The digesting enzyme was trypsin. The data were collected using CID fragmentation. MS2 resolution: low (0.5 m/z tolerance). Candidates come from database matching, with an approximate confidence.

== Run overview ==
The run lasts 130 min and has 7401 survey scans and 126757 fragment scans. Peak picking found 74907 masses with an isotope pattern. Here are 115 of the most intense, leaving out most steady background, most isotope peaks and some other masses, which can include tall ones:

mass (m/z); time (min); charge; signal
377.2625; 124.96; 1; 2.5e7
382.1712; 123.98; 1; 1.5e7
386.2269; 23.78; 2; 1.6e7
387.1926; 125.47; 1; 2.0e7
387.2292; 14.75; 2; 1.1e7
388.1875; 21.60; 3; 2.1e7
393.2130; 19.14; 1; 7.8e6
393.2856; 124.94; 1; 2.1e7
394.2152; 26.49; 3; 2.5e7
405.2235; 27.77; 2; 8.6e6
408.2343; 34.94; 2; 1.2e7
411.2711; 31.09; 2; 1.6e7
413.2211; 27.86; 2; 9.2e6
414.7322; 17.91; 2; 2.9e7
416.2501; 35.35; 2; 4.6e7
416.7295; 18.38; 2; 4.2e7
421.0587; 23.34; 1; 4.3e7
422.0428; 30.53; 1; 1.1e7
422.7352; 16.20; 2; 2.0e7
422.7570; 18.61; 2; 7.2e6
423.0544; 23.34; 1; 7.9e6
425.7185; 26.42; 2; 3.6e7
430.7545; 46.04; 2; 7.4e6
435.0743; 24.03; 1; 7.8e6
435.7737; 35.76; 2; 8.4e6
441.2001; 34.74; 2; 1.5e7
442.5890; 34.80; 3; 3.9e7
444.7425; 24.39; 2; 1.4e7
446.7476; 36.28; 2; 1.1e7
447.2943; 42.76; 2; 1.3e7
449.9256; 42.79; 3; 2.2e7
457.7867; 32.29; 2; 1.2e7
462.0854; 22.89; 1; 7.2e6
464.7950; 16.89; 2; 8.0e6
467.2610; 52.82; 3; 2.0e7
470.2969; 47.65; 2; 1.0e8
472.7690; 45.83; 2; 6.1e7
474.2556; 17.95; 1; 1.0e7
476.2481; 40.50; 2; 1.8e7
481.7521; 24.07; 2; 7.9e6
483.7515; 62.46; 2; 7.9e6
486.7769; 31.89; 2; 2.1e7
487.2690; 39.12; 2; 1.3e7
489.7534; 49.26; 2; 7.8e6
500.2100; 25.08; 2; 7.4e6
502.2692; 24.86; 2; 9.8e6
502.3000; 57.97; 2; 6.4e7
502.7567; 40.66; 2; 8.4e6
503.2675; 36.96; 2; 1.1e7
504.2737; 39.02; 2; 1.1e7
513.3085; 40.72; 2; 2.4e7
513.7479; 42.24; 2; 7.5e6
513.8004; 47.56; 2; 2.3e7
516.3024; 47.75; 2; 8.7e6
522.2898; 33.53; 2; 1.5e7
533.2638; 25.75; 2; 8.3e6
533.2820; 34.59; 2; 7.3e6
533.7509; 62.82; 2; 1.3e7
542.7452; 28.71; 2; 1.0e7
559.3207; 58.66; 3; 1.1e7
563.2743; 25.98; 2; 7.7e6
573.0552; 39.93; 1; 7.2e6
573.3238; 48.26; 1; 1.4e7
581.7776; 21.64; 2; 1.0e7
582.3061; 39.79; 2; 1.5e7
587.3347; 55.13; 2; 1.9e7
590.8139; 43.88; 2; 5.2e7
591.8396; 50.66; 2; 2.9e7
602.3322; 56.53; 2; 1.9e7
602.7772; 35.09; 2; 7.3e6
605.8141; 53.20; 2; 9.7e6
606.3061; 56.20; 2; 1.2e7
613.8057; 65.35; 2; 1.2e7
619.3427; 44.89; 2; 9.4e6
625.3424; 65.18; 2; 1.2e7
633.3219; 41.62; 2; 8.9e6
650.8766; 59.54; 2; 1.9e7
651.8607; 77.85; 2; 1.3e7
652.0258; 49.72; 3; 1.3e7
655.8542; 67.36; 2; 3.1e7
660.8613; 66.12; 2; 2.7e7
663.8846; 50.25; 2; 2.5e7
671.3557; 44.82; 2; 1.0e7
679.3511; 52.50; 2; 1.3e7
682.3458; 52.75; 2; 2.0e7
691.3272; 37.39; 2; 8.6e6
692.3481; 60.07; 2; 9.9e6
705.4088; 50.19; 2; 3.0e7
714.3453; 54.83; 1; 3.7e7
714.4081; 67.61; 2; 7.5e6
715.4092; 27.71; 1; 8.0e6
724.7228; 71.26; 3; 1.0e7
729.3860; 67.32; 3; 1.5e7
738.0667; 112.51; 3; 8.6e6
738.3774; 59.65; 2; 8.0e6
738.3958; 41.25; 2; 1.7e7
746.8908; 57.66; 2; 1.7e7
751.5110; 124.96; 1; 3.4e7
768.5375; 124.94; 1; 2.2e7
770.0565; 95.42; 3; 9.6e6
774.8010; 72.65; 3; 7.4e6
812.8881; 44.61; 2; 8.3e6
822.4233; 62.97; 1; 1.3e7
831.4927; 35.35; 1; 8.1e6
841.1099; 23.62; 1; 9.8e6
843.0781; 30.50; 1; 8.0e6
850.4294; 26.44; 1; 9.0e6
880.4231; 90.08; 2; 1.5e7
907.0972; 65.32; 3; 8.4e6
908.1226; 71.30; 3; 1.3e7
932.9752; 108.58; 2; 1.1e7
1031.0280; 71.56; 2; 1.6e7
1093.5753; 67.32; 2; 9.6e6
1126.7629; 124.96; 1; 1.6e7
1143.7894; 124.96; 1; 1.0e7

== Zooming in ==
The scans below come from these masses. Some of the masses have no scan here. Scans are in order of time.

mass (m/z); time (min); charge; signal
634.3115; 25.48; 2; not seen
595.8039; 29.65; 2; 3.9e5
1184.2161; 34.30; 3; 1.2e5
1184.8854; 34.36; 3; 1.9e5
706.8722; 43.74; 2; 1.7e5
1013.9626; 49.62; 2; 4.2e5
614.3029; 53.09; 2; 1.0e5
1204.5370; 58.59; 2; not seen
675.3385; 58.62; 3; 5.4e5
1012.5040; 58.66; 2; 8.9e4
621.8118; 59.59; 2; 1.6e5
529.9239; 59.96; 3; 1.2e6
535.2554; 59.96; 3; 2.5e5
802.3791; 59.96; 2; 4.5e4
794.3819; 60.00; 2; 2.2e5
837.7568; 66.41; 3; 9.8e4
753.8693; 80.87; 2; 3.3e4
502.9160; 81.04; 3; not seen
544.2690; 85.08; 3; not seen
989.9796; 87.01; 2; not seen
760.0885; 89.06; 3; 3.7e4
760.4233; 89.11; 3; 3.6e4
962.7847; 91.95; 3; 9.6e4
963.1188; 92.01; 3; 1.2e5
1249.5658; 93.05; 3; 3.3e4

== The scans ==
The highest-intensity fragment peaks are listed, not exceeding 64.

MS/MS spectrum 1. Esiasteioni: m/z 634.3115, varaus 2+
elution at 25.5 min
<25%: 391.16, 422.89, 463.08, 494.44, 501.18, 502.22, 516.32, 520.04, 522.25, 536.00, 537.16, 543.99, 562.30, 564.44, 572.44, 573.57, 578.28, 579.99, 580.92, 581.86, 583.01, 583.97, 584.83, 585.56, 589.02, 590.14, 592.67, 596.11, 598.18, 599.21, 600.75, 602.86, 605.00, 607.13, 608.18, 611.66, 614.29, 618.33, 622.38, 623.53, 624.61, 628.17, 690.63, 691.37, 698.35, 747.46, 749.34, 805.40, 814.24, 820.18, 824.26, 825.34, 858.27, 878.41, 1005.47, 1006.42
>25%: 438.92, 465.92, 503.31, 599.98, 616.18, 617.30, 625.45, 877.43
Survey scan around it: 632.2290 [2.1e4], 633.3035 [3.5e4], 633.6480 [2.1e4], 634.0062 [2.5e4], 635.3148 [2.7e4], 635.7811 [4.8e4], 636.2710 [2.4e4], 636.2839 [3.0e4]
Leading candidate: VYQGEIDGGTTK
Confidence: 0.99
Competing matches: none in contention
Fragment annotation: 463.08 y5; 578.28 y6; 691.37 y7; 877.43 y9; 1005.47 y10; 503.31 y10^2; 584.83 y11^2; 391.16 b3; 805.40 b7; 625.45 p-18^2; 878.41 y9 13C; 1006.42 y10 13C

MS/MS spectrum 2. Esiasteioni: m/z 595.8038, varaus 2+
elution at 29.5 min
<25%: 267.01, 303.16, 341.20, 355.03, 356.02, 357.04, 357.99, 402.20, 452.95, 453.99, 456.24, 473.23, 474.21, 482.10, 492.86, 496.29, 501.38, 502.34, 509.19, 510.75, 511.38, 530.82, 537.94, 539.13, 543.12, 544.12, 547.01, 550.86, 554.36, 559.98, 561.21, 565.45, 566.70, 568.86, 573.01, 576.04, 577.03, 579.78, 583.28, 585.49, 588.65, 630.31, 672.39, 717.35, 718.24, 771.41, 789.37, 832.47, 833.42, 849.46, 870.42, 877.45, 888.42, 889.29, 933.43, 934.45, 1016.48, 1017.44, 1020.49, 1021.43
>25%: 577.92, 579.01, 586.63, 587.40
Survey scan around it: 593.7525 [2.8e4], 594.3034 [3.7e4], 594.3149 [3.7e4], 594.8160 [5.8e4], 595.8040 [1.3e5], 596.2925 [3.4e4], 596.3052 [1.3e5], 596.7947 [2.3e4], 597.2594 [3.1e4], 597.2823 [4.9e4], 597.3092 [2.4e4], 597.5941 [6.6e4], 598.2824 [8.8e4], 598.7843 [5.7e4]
Leading candidate: GLSTDSEVVQR
Confidence: 0.99
Competing matches: none in contention
Fragment annotation: 303.16 y2; 402.20 y3; 501.38 y4; 630.31 y5; 717.35 y6; 832.47 y7; 933.43 y8; 1020.49 y9; 510.75 y9^2; 474.21 b5; 789.37 b8; 888.42 b9; 1016.48 b10; 341.20 b4-18; 456.24 b5-18; 771.41 b8-18; 870.42 b9-18; 586.63 p-18^2; 718.24 y6 13C; 833.42 y7 13C; 889.29 b9 13C; 934.45 y8 13C; 1017.44 b10 13C; 1021.43 y9 13C

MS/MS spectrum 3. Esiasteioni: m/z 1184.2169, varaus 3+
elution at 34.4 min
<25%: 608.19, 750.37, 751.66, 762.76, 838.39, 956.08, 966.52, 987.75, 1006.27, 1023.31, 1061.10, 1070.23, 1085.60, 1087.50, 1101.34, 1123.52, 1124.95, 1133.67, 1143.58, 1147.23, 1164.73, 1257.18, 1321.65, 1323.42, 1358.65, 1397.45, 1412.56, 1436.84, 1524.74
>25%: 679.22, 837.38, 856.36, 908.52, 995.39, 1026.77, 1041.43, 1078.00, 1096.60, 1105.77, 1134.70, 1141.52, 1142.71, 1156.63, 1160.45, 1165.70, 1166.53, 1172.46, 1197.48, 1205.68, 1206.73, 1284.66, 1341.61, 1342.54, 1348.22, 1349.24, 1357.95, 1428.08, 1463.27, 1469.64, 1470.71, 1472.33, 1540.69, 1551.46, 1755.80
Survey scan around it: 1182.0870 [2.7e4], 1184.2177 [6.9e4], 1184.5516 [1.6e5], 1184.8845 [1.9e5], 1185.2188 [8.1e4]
Leading candidate: KGPSTGEQAPSTPSAGAGDVNTAGAGSTTSASAAGTSTDK
Confidence: 0.99
Competing matches: none in contention
Fragment annotation: 608.19 y6; 679.22 y7; 750.37 y8; 837.38 y9; 908.52 y10; 995.39 y11; 1197.48 y13; 1284.66 y14; 1341.61 y15; 1412.56 y16; 1469.64 y17; 1540.69 y18; 1755.80 y20; 1078.00 y25^2; 1205.68 y28^2; 1348.22 y31^2; 856.36 b9; 1141.52 b12; 1524.74 b17; 762.76 b17^2; 1006.27 b22^2; 1041.43 b23^2; 1070.23 b24^2; 1105.77 b25^2; 1357.95 b31^2; 1436.84 b33^2; 1472.33 b34^2; 1551.46 b36^2; 1123.52 b12-18; 1061.10 b24-18^2; 1124.95 b26-18^2; 1463.27 b34-18^2; 1096.60 y12 or b25-18^2; 1142.71 b12 13C; 1342.54 y15 13C; 1470.71 y17 13C

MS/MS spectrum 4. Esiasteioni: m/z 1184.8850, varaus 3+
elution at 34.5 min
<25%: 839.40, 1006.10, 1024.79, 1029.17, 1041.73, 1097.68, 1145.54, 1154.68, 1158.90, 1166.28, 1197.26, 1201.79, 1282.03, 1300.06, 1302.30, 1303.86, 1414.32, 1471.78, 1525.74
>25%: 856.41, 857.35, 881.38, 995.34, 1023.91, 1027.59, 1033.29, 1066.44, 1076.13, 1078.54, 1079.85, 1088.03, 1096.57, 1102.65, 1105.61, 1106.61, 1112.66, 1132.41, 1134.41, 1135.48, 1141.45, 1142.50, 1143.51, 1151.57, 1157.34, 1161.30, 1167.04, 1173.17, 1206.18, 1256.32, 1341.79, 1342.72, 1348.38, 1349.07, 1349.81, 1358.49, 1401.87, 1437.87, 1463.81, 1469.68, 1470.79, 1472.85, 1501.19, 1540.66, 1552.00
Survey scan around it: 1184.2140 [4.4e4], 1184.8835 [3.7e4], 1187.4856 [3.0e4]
Leading candidate: KGPSTGEQAPSTPSAGAGDVNTAGAGSTTSASAAGTSTDK with an M+2 precursor
Confidence: 0.75
Competing matches: KGPSTGEQAPSTPSAGAGDVN[+0.9840]TAGAGSTTSASAAGTSTDK with an M+1 precursor 0.15
A deamidated peptide is hard to tell from a heavier isotope of the unmodified one.
Fragment annotation for the leading candidate: 995.34 y11; 1096.57 y12; 1341.79 y15; 1469.68 y17; 1157.34 y27^2; 1256.32 y29^2; 1300.06 y30^2; 1348.38 y31^2; 856.41 b9; 1141.45 b12; 1006.10 b22^2; 1041.73 b23^2; 1105.61 b25^2; 1134.41 b26^2; 1501.19 b35^2; 839.40 b9-17; 1540.66 y18 or y35^2; 857.35 b9 13C; 1097.68 y12 13C; 1342.72 y15 13C; 1470.79 y17 13C

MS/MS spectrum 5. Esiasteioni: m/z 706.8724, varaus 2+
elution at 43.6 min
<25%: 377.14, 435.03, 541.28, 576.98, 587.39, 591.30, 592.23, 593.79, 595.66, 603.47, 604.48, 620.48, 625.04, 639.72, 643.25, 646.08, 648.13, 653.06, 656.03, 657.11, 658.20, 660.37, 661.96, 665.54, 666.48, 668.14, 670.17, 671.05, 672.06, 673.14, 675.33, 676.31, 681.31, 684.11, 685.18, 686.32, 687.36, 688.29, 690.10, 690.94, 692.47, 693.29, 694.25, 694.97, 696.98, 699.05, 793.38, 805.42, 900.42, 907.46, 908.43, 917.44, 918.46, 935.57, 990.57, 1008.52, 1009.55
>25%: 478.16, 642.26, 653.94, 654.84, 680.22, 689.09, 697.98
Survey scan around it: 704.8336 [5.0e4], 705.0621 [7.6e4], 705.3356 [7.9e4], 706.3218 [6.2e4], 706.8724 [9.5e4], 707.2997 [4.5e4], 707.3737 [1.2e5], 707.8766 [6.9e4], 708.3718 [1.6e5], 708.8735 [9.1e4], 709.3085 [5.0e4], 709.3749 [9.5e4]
Leading candidate: FGSLTNTTITTTR
Confidence: 0.99
Competing matches: none in contention
Fragment annotation: 377.14 y3; 478.16 y4; 591.30 y5; 692.47 y6; 793.38 y7; 907.46 y8; 1008.52 y9; 935.57 b9; 675.33 y6-17; 990.57 y9-18; 805.42 b8-17; 917.44 b9-18; 697.98 p-18^2; 592.23 y5 13C; 908.43 y8 13C; 1009.55 y9 13C

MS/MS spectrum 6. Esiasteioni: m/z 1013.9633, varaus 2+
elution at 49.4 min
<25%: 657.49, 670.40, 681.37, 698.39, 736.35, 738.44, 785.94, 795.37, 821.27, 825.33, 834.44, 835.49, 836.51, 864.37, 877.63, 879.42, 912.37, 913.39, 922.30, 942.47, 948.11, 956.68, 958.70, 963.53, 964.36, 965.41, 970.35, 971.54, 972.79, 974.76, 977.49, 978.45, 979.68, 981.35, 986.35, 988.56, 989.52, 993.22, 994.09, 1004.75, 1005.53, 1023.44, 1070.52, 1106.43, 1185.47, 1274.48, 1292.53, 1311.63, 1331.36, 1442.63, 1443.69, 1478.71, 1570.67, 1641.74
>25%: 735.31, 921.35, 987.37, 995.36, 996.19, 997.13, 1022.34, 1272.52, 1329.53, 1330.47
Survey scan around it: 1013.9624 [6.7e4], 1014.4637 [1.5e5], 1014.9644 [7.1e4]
Leading candidate: ANSLAQLGSYTGEGESDEAK
Confidence: 0.99
Competing matches: none in contention
Fragment annotation: 735.31 y7; 864.37 y8; 921.35 y9; 1022.34 y10; 1185.47 y11; 1272.52 y12; 1329.53 y13; 1442.63 y14; 1570.67 y15; 785.94 y15^2; 1641.74 y16; 978.45 y19^2; 698.39 b7; 1106.43 b11; 1292.53 b13; 1478.71 b15; 1311.63 y13-18; 681.37 b7-17; 738.44 b8-17; 825.33 b9-17; 670.40 a7; 977.49 a10; 736.35 y7 13C; 922.30 y9 13C; 1023.44 y10 13C; 1330.47 y13 13C; 1443.69 y14 13C

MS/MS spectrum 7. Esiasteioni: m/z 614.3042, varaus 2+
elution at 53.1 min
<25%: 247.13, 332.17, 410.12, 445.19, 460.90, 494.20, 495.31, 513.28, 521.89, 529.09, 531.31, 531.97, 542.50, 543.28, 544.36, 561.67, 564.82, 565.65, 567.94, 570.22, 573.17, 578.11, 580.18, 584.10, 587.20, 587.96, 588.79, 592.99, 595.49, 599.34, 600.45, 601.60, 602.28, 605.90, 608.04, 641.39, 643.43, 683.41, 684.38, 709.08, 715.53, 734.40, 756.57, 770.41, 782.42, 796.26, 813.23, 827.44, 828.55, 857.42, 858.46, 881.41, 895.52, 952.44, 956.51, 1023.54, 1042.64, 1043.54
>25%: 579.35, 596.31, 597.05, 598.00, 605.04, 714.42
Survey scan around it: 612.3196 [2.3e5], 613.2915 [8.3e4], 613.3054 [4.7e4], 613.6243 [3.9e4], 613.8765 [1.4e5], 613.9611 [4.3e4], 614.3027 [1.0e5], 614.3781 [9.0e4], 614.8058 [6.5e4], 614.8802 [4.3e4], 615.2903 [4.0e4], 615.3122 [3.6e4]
Leading candidate: AAEVSEFFATR
Confidence: 0.99
Competing matches: none in contention
Fragment annotation: 494.20 y4; 641.39 y5; 770.41 y6; 857.42 y7; 956.51 y8; 587.20 b6; 734.40 b7; 881.41 b8; 952.44 b9; 605.04 p-18^2; 858.46 y7 13C

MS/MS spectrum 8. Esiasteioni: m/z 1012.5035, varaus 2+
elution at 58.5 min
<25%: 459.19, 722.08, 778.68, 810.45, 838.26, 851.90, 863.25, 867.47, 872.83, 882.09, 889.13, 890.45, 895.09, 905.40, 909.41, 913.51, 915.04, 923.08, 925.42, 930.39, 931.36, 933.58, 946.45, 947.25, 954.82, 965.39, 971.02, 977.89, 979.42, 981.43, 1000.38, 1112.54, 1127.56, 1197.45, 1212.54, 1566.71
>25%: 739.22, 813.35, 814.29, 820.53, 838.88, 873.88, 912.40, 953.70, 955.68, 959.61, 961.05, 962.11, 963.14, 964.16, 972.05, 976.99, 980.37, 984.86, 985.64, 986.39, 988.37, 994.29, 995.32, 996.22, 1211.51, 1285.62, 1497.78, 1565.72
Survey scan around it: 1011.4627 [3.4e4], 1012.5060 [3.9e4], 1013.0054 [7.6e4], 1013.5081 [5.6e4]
Leading candidate: NFQHPDPYIVPWAPGGTK
Confidence: 0.90
Competing matches: none in contention
Fragment annotation: 459.19 y5; 813.35 y8; 912.40 y9; 1285.62 y12; 1497.78 y14; 882.09 y16^2; 955.68 y17^2; 739.22 b6; 1112.54 b9; 1211.51 b10; 1565.72 b13; 814.29 y8 13C; 913.51 y9 13C; 1212.54 b10 13C; 1566.71 b13 13C

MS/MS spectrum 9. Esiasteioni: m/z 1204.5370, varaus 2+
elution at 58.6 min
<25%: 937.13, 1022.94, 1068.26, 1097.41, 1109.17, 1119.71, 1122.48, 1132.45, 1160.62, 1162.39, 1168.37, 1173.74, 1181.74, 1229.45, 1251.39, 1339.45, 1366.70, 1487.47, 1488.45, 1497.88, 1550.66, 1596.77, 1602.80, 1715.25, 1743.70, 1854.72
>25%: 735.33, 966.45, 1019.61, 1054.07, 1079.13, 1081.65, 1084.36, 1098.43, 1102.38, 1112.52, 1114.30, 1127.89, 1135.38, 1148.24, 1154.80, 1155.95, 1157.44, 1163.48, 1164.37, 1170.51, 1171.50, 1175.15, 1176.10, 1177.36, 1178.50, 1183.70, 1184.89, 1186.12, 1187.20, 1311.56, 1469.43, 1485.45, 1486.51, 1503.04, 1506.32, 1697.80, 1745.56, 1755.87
Leading candidate: SHSEIVSGTGENIGEVTSGGFSPC[+57.0215]
Confidence: 0.85
Competing matches: none of these 0.15
Fragment annotation: 1097.41 y11; 1755.87 y18; 1854.72 y19; 1084.36 b11; 1311.56 b13; 1596.77 b16; 1697.80 b17

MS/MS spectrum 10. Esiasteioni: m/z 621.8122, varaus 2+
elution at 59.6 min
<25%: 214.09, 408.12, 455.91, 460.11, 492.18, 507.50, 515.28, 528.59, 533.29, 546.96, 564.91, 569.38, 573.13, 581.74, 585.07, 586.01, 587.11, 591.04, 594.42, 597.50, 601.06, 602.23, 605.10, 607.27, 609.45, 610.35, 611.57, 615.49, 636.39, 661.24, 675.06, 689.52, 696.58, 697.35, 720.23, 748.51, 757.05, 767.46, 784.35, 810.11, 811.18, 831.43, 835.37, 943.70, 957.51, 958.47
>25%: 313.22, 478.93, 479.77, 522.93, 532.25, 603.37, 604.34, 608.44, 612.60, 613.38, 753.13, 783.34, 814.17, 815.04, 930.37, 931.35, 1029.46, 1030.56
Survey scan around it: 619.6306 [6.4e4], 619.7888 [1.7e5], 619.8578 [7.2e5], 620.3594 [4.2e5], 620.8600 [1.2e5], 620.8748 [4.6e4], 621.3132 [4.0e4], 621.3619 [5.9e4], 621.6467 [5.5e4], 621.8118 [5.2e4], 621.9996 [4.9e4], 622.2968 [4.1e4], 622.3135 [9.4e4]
Leading candidate: NVVFFDINM[+15.9949]K
Confidence: 0.80
Competing matches: none of these 0.20
Fragment annotation: 408.12 y3; 636.39 y5; 783.34 y6; 930.37 y7; 1029.46 y8; 515.28 y8^2; 564.91 y9^2; 214.09 b2; 313.22 b3; 460.11 b4; 607.27 b5; 835.37 b7; 612.60 p-18^2; 784.35 y6 13C; 931.35 y7 13C; 1030.56 y8 13C

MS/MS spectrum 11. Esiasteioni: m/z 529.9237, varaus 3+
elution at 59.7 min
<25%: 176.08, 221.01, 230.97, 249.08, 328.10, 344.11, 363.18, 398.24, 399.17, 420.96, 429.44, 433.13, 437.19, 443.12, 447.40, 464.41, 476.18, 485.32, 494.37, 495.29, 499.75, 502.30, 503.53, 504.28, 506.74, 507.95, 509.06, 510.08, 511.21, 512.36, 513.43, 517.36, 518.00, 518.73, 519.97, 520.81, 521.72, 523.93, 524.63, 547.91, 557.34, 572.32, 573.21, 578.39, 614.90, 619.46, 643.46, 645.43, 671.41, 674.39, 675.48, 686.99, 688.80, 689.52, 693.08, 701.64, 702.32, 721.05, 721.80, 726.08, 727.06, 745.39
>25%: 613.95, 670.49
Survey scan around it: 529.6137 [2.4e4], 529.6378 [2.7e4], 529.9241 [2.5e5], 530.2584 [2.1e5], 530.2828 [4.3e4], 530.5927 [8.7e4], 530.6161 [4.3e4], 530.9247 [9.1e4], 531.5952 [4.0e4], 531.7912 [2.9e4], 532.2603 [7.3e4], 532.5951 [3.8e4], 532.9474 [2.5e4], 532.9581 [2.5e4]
Leading candidate: FTLADLSHMPNADR
Confidence: 0.99
Competing matches: none in contention
Fragment annotation: 572.32 y5; 464.41 y8^2; 520.81 y9^2; 578.39 y10^2; 613.95 y11^2; 670.49 y12^2; 721.05 y13^2; 249.08 b2; 433.13 b4; 557.34 b10^2; 523.93 p-18^3; 573.21 y5 13C

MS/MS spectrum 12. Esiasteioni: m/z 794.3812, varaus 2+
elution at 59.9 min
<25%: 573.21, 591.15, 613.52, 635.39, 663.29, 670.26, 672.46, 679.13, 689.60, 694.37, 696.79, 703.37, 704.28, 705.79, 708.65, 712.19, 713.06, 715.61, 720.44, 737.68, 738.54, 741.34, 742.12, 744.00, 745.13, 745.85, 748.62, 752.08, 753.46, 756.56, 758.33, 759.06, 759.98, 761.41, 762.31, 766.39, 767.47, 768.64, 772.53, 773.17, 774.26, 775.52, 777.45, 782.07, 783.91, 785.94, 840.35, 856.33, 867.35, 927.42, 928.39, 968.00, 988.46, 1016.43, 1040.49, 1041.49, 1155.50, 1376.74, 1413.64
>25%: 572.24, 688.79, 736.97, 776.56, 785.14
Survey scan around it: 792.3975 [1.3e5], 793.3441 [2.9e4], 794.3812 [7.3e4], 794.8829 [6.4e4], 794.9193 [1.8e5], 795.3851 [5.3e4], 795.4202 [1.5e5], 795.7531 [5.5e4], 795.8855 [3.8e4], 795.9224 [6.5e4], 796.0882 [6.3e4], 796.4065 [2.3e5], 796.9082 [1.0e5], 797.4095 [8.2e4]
Leading candidate: FTLADLSHMPNADR
Confidence: 0.99
Competing matches: none in contention
Fragment annotation: 572.24 y5; 703.37 y6; 840.35 y7; 927.42 y8; 1040.49 y9; 1155.50 y10; 670.26 y12^2; 1016.43 b9; 1413.64 b13; 867.35 b8-18; 988.46 a9; 785.14 p-18^2; 573.21 y5 13C; 704.28 y6 13C; 928.39 y8 13C; 1041.49 y9 13C

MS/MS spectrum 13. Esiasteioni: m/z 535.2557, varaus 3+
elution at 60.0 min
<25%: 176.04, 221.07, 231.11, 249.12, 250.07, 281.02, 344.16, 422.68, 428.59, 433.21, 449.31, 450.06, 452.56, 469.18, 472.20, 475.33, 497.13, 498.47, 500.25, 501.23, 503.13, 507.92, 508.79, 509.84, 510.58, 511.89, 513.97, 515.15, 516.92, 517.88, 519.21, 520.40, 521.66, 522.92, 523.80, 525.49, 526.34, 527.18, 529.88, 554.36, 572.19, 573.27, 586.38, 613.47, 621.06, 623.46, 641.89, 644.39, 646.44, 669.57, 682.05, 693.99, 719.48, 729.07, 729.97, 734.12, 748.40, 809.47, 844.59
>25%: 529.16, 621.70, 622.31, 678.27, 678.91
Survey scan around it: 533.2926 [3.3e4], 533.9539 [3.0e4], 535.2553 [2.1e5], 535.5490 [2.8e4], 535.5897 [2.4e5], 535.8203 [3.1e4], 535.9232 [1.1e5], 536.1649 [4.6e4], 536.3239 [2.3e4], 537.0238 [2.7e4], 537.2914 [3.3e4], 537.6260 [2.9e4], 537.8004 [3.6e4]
Relative to scan 11, this peptide measures about 16.00 Da heavier. The peaks in common include scan 11's b2, b4 and y5. Moved by the same mass, divided by the ion's charge: scan 11's y8^2 to 472.20, y10^2 to 586.38, y11^2 to 621.70, y12^2 to 678.27, y13^2 to 729.07.
Leading candidate: FTLADLSHM[+15.9949]PNADR
Confidence: 0.99
Competing matches: none in contention
Fragment annotation: 475.33 y4; 572.19 y5; 472.20 y8^2; 586.38 y10^2; 621.70 y11^2; 678.27 y12^2; 729.07 y13^2; 249.12 b2; 433.21 b4; 748.40 b7; 516.92 b9^2; 231.11 b2-18; 507.92 b9-18^2; 221.07 a2

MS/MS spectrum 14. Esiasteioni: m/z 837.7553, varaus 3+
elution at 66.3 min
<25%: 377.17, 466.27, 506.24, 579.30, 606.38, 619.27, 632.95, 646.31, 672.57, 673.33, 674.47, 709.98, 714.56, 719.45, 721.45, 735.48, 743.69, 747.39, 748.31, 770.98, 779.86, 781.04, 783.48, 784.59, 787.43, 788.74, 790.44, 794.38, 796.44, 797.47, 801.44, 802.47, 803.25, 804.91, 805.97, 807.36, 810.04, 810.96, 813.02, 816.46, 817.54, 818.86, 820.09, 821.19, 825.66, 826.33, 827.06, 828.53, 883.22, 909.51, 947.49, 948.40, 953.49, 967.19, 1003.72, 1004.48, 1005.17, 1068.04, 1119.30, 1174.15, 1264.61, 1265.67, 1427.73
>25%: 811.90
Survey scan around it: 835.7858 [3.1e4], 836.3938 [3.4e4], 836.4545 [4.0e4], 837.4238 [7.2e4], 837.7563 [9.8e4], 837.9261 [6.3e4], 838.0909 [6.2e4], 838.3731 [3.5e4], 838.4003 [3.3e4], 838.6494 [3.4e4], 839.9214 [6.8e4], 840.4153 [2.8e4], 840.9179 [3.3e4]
Leading candidate: [-17.0265]-QQLLLRPESDDSAQLSQIETEK
Confidence: 0.90
Competing matches: none in contention
Fragment annotation: 377.17 y3; 506.24 y4; 619.27 y5; 747.39 y6; 947.49 y8; 967.19 y17^2; 466.27 b4; 579.30 b5; 735.48 b6; 883.22 b16^2; 1003.72 b18^2; 1068.04 b19^2; 816.46 y7-18; 714.56 y19-18^3; 817.54 y7-18 13C; 948.40 y8 13C

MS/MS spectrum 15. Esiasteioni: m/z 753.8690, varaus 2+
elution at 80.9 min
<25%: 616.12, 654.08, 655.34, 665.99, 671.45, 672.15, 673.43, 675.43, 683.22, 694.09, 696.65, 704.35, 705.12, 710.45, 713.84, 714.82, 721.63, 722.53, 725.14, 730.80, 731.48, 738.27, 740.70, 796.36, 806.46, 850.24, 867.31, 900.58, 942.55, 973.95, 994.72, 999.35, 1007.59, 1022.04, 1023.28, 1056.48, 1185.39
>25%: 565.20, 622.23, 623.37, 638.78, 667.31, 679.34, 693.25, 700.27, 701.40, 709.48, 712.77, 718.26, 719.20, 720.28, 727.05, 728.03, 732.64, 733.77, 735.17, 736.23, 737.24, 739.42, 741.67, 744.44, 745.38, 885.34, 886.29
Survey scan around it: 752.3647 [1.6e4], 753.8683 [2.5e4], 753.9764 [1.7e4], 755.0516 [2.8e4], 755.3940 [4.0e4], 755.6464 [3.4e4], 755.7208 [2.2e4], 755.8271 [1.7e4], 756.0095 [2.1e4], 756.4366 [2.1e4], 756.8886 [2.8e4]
Leading candidate: DAAATAEALAGGWFR
Confidence: 0.99
Competing matches: none in contention
Fragment annotation: 565.20 y4; 622.23 y5; 693.25 y6; 806.46 y7; 885.34 b10; 999.35 b12; 1185.39 b13; 683.22 b8-18; 796.36 b9-18; 867.31 b10-18; 623.37 y5 13C; 886.29 b10 13C

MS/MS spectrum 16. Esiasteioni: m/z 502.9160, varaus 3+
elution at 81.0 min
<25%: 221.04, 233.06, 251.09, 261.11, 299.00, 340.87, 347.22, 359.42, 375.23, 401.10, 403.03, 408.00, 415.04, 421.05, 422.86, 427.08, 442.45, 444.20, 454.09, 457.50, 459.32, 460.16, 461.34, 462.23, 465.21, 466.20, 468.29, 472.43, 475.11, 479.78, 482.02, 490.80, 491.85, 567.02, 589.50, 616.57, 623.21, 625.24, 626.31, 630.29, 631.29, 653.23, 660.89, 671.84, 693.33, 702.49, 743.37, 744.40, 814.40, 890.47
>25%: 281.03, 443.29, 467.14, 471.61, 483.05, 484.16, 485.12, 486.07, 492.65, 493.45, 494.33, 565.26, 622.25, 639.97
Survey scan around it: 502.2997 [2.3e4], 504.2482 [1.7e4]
The same neutral mass as scan 15, at another charge and at about the same time. Recurring here: that scan's y4, y5 and y6.
Leading candidate: DAAATAEALAGGWFR
Confidence: 0.99
Competing matches: none in contention
Fragment annotation: 565.26 y4; 622.25 y5; 693.33 y6; 347.22 y6^2; 625.24 y12^2; 660.89 y13^2; 630.29 b7; 814.40 b9; 408.00 b9^2; 443.29 b10^2; 471.61 b11^2; 623.21 y5 13C

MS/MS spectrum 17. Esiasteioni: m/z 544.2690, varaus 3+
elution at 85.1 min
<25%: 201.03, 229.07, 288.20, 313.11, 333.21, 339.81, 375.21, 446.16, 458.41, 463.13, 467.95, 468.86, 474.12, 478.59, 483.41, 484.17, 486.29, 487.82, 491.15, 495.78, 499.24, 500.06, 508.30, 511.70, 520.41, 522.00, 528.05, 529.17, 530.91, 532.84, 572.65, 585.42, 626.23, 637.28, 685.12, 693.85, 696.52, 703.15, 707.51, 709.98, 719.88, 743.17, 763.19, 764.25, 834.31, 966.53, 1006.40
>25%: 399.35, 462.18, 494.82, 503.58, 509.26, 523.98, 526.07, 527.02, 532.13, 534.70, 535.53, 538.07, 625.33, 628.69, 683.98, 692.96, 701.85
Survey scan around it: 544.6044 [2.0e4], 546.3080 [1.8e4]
Leading candidate: DLEEYIATAYSSIR
Confidence: 0.99
Competing matches: none in contention
Fragment annotation: 288.20 y2; 375.21 y3; 462.18 y4; 625.33 y5; 696.52 y6; 399.35 y7^2; 491.15 y9^2; 572.65 y10^2; 637.28 y11^2; 701.85 y12^2; 229.07 b2; 763.19 b6; 834.31 b7; 1006.40 b9; 503.58 b9^2; 585.42 b10^2; 628.69 b11^2; 494.82 b9-18^2; 201.03 a2; 463.13 y4 13C; 626.23 y5 13C

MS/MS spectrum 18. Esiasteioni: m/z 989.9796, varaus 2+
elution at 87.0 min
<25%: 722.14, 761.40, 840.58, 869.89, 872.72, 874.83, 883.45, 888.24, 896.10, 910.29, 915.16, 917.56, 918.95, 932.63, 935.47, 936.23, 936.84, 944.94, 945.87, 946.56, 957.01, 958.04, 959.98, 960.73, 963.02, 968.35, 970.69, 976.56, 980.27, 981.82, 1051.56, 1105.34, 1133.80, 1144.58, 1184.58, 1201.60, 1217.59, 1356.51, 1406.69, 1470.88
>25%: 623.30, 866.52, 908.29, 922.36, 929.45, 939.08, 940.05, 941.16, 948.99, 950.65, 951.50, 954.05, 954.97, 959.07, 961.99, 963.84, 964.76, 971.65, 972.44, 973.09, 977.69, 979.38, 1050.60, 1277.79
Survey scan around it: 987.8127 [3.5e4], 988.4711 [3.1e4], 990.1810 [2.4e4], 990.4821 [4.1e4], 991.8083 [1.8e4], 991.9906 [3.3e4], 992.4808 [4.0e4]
Leading candidate: SC[+57.0215]PDLENIAGSLVAETFR
Confidence: 0.99
Competing matches: none in contention
Fragment annotation: 623.30 y5; 922.36 y8; 979.38 y9; 1050.60 y10; 1277.79 y12; 1406.69 y13; 866.52 y16^2; 946.56 y17^2; 929.45 b8; 1144.58 b11; 1356.51 b13; 980.27 y9 13C; 1051.56 y10 13C

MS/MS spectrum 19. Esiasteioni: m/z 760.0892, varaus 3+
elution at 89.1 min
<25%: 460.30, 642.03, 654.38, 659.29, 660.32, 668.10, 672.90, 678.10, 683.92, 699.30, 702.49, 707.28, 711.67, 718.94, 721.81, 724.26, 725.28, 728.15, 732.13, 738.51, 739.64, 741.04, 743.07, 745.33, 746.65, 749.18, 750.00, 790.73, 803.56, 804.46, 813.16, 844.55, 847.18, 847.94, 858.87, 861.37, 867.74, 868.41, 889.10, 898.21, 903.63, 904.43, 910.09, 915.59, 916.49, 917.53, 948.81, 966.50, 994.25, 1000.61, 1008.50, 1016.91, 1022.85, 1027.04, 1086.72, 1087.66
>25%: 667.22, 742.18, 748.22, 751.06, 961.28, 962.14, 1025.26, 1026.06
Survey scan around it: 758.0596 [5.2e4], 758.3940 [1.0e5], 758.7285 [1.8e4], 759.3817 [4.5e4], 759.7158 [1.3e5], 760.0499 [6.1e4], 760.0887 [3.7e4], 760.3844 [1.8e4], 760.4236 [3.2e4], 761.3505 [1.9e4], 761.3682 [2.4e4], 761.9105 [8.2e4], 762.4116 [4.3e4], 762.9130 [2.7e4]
Leading candidate: VALVTGITGQDGSYLTELLLSK
Confidence: 0.90
Competing matches: none in contention
Fragment annotation: 460.30 y4; 702.49 y6; 803.56 y7; 916.49 y8; 813.16 y15^2; 898.21 y17^2; 948.81 y18^2; 654.38 b7; 738.51 b15^2; 910.09 b18^2; 966.50 b19^2; 804.46 y7 13C

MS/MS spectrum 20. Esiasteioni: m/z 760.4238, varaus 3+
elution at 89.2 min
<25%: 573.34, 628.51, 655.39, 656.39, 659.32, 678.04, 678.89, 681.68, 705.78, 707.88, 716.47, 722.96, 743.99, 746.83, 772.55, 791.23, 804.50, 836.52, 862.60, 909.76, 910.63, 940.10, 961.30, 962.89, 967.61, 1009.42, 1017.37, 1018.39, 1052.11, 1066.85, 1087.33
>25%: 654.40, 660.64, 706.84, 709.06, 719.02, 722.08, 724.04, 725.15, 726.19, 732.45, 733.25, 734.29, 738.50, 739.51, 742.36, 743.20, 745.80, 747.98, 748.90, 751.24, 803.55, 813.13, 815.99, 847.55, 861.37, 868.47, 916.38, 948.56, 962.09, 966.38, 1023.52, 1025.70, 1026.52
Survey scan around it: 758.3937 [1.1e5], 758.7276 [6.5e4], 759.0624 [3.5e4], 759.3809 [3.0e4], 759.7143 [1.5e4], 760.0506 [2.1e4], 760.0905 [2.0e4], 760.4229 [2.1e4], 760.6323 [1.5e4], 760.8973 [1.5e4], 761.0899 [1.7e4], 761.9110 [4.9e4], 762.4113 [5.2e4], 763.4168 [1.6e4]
Leading candidate: VALVTGITGQDGSYLTELLLSK with an M+1 precursor
Confidence: 0.85
Competing matches: none of these 0.15
Fragment annotation: 573.34 y5; 803.55 y7; 916.38 y8; 813.13 y15^2; 948.56 y18^2; 654.40 b7; 738.50 b15^2; 966.38 b19^2; 1066.85 b21^2; 655.39 b7 13C

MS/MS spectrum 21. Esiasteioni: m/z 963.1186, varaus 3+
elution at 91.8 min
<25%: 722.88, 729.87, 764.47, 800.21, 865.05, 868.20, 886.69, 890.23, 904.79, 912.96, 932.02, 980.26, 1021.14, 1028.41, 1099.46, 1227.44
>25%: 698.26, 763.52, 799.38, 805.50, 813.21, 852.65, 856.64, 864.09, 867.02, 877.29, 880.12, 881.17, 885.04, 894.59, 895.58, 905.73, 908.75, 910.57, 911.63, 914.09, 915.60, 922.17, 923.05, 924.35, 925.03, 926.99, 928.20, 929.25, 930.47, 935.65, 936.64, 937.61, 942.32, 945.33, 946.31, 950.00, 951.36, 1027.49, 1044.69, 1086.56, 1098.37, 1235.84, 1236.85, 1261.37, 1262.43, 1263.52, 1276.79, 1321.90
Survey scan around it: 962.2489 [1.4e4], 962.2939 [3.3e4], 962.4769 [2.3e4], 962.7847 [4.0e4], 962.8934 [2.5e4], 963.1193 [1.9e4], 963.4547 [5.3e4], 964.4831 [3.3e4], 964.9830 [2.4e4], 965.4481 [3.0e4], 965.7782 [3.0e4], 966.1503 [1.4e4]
Leading candidate: FPATPDIGTLHDNFVYAVETFTDC[+57.0215]R with an M+1 precursor
Confidence: 0.99
Competing matches: none in contention
Fragment annotation: 698.26 y5; 928.20 y7; 1027.49 y8; 1098.37 y9; 1261.37 y10; 1235.84 y21^2; 1321.90 y23^2; 813.21 b15^2; 930.47 b17^2; 980.26 b18^2; 1276.79 b23^2; 799.38 y6 or b8; 1044.69 y17^2 or b19^2; 929.25 y7 13C; 1028.41 y8 13C; 1099.46 y9 13C; 1262.43 y10 13C

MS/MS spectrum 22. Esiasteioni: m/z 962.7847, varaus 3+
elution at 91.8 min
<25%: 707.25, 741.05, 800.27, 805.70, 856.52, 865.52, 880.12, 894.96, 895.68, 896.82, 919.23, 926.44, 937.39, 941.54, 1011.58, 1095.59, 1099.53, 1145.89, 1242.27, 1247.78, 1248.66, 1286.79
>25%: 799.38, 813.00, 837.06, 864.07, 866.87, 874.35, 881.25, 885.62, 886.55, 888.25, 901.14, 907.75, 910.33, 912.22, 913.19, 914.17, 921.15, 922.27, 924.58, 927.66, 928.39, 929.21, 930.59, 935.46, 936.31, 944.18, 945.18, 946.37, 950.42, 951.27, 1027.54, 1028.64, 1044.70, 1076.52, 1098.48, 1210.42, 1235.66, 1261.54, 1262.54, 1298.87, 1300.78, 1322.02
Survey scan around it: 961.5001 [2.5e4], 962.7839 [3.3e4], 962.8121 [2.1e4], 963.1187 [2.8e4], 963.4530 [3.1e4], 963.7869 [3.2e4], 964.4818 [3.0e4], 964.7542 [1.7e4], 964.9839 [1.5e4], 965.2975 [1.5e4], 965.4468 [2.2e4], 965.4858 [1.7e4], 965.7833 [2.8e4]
Leading candidate: FPATPDIGTLHDNFVYAVETFTDC[+57.0215]R
Confidence: 0.90
Competing matches: none in contention
Fragment annotation: 928.39 y7; 1027.54 y8; 1098.48 y9; 1261.54 y10; 1235.66 y21^2; 894.96 b16^2; 930.59 b17^2; 799.38 y6 or b8; 1044.70 b19^2 or y17^2; 929.21 y7 13C; 1028.64 y8 13C; 1099.53 y9 13C; 1262.54 y10 13C

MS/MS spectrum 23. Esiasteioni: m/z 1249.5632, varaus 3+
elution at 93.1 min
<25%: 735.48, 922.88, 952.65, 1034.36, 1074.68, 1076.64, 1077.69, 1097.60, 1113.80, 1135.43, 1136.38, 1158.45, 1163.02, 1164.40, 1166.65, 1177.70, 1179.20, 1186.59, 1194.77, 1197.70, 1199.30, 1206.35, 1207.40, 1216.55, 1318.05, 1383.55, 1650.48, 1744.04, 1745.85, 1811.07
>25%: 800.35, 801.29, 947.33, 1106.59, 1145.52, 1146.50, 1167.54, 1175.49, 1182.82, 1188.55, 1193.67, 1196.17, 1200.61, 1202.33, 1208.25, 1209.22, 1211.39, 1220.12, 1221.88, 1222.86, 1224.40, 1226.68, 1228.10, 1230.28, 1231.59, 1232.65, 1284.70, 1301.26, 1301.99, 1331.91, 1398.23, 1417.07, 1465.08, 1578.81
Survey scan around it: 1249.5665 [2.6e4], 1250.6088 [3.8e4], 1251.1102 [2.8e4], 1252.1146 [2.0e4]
Leading candidate: AVFEPTFC[+57.0215]PMYAQLC[+57.0215]SELNDNLPTFPSEEPGGK with an M+1 precursor
Confidence: 0.35
Competing matches: AVFEPTFC[+57.0215]PMYAQLC[+57.0215]SELN[+0.9840]DNLPTFPSEEPGGK 0.30; AVFEPTFC[+57.0215]PMYAQLC[+57.0215]SELNDN[+0.9840]LPTFPSEEPGGK 0.15; AVFEPTFC[+57.0215]PMYAQ[+0.9840]LC[+57.0215]SELNDNLPTFPSEEPGGK 0.10; none of these 0.10
Fragment annotation for the leading candidate: 800.35 y8; 947.33 y9; 1145.52 y11; 922.88 y17^2; 1166.65 y21^2; 1202.33 y22^2; 1650.48 y29^2; 1301.26 b22^2; 801.29 y8 13C

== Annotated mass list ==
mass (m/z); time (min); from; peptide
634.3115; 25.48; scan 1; VYQGEIDGGTTK
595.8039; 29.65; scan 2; GLSTDSEVVQR
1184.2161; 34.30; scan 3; KGPSTGEQAPSTPSAGAGDVNTAGAGSTTSASAAGTSTDK
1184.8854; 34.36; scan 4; KGPSTGEQAPSTPSAGAGDVNTAGAGSTTSASAAGTSTDK with an M+2 precursor (uncertain)
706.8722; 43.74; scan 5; FGSLTNTTITTTR
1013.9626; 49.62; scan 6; ANSLAQLGSYTGEGESDEAK
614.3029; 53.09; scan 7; AAEVSEFFATR
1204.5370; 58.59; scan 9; SHSEIVSGTGENIGEVTSGGFSPC[+57.0215]
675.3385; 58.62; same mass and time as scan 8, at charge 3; NFQHPDPYIVPWAPGGTK
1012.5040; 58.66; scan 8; NFQHPDPYIVPWAPGGTK
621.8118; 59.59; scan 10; NVVFFDINM[+15.9949]K (uncertain)
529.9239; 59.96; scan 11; FTLADLSHMPNADR
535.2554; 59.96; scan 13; FTLADLSHM[+15.9949]PNADR
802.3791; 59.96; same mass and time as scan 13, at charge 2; FTLADLSHM[+15.9949]PNADR
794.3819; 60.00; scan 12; FTLADLSHMPNADR
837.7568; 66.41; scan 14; [-17.0265]-QQLLLRPESDDSAQLSQIETEK
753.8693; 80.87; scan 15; DAAATAEALAGGWFR
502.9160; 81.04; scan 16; DAAATAEALAGGWFR
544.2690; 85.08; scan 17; DLEEYIATAYSSIR
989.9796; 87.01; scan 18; SC[+57.0215]PDLENIAGSLVAETFR
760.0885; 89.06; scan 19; VALVTGITGQDGSYLTELLLSK
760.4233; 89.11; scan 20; VALVTGITGQDGSYLTELLLSK with an M+1 precursor
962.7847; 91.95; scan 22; FPATPDIGTLHDNFVYAVETFTDC[+57.0215]R
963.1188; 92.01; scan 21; FPATPDIGTLHDNFVYAVETFTDC[+57.0215]R with an M+1 precursor
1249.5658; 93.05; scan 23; AVFEPTFC[+57.0215]PMYAQLC[+57.0215]SELNDNLPTFPSEEPGGK with an M+1 precursor (modification uncertain)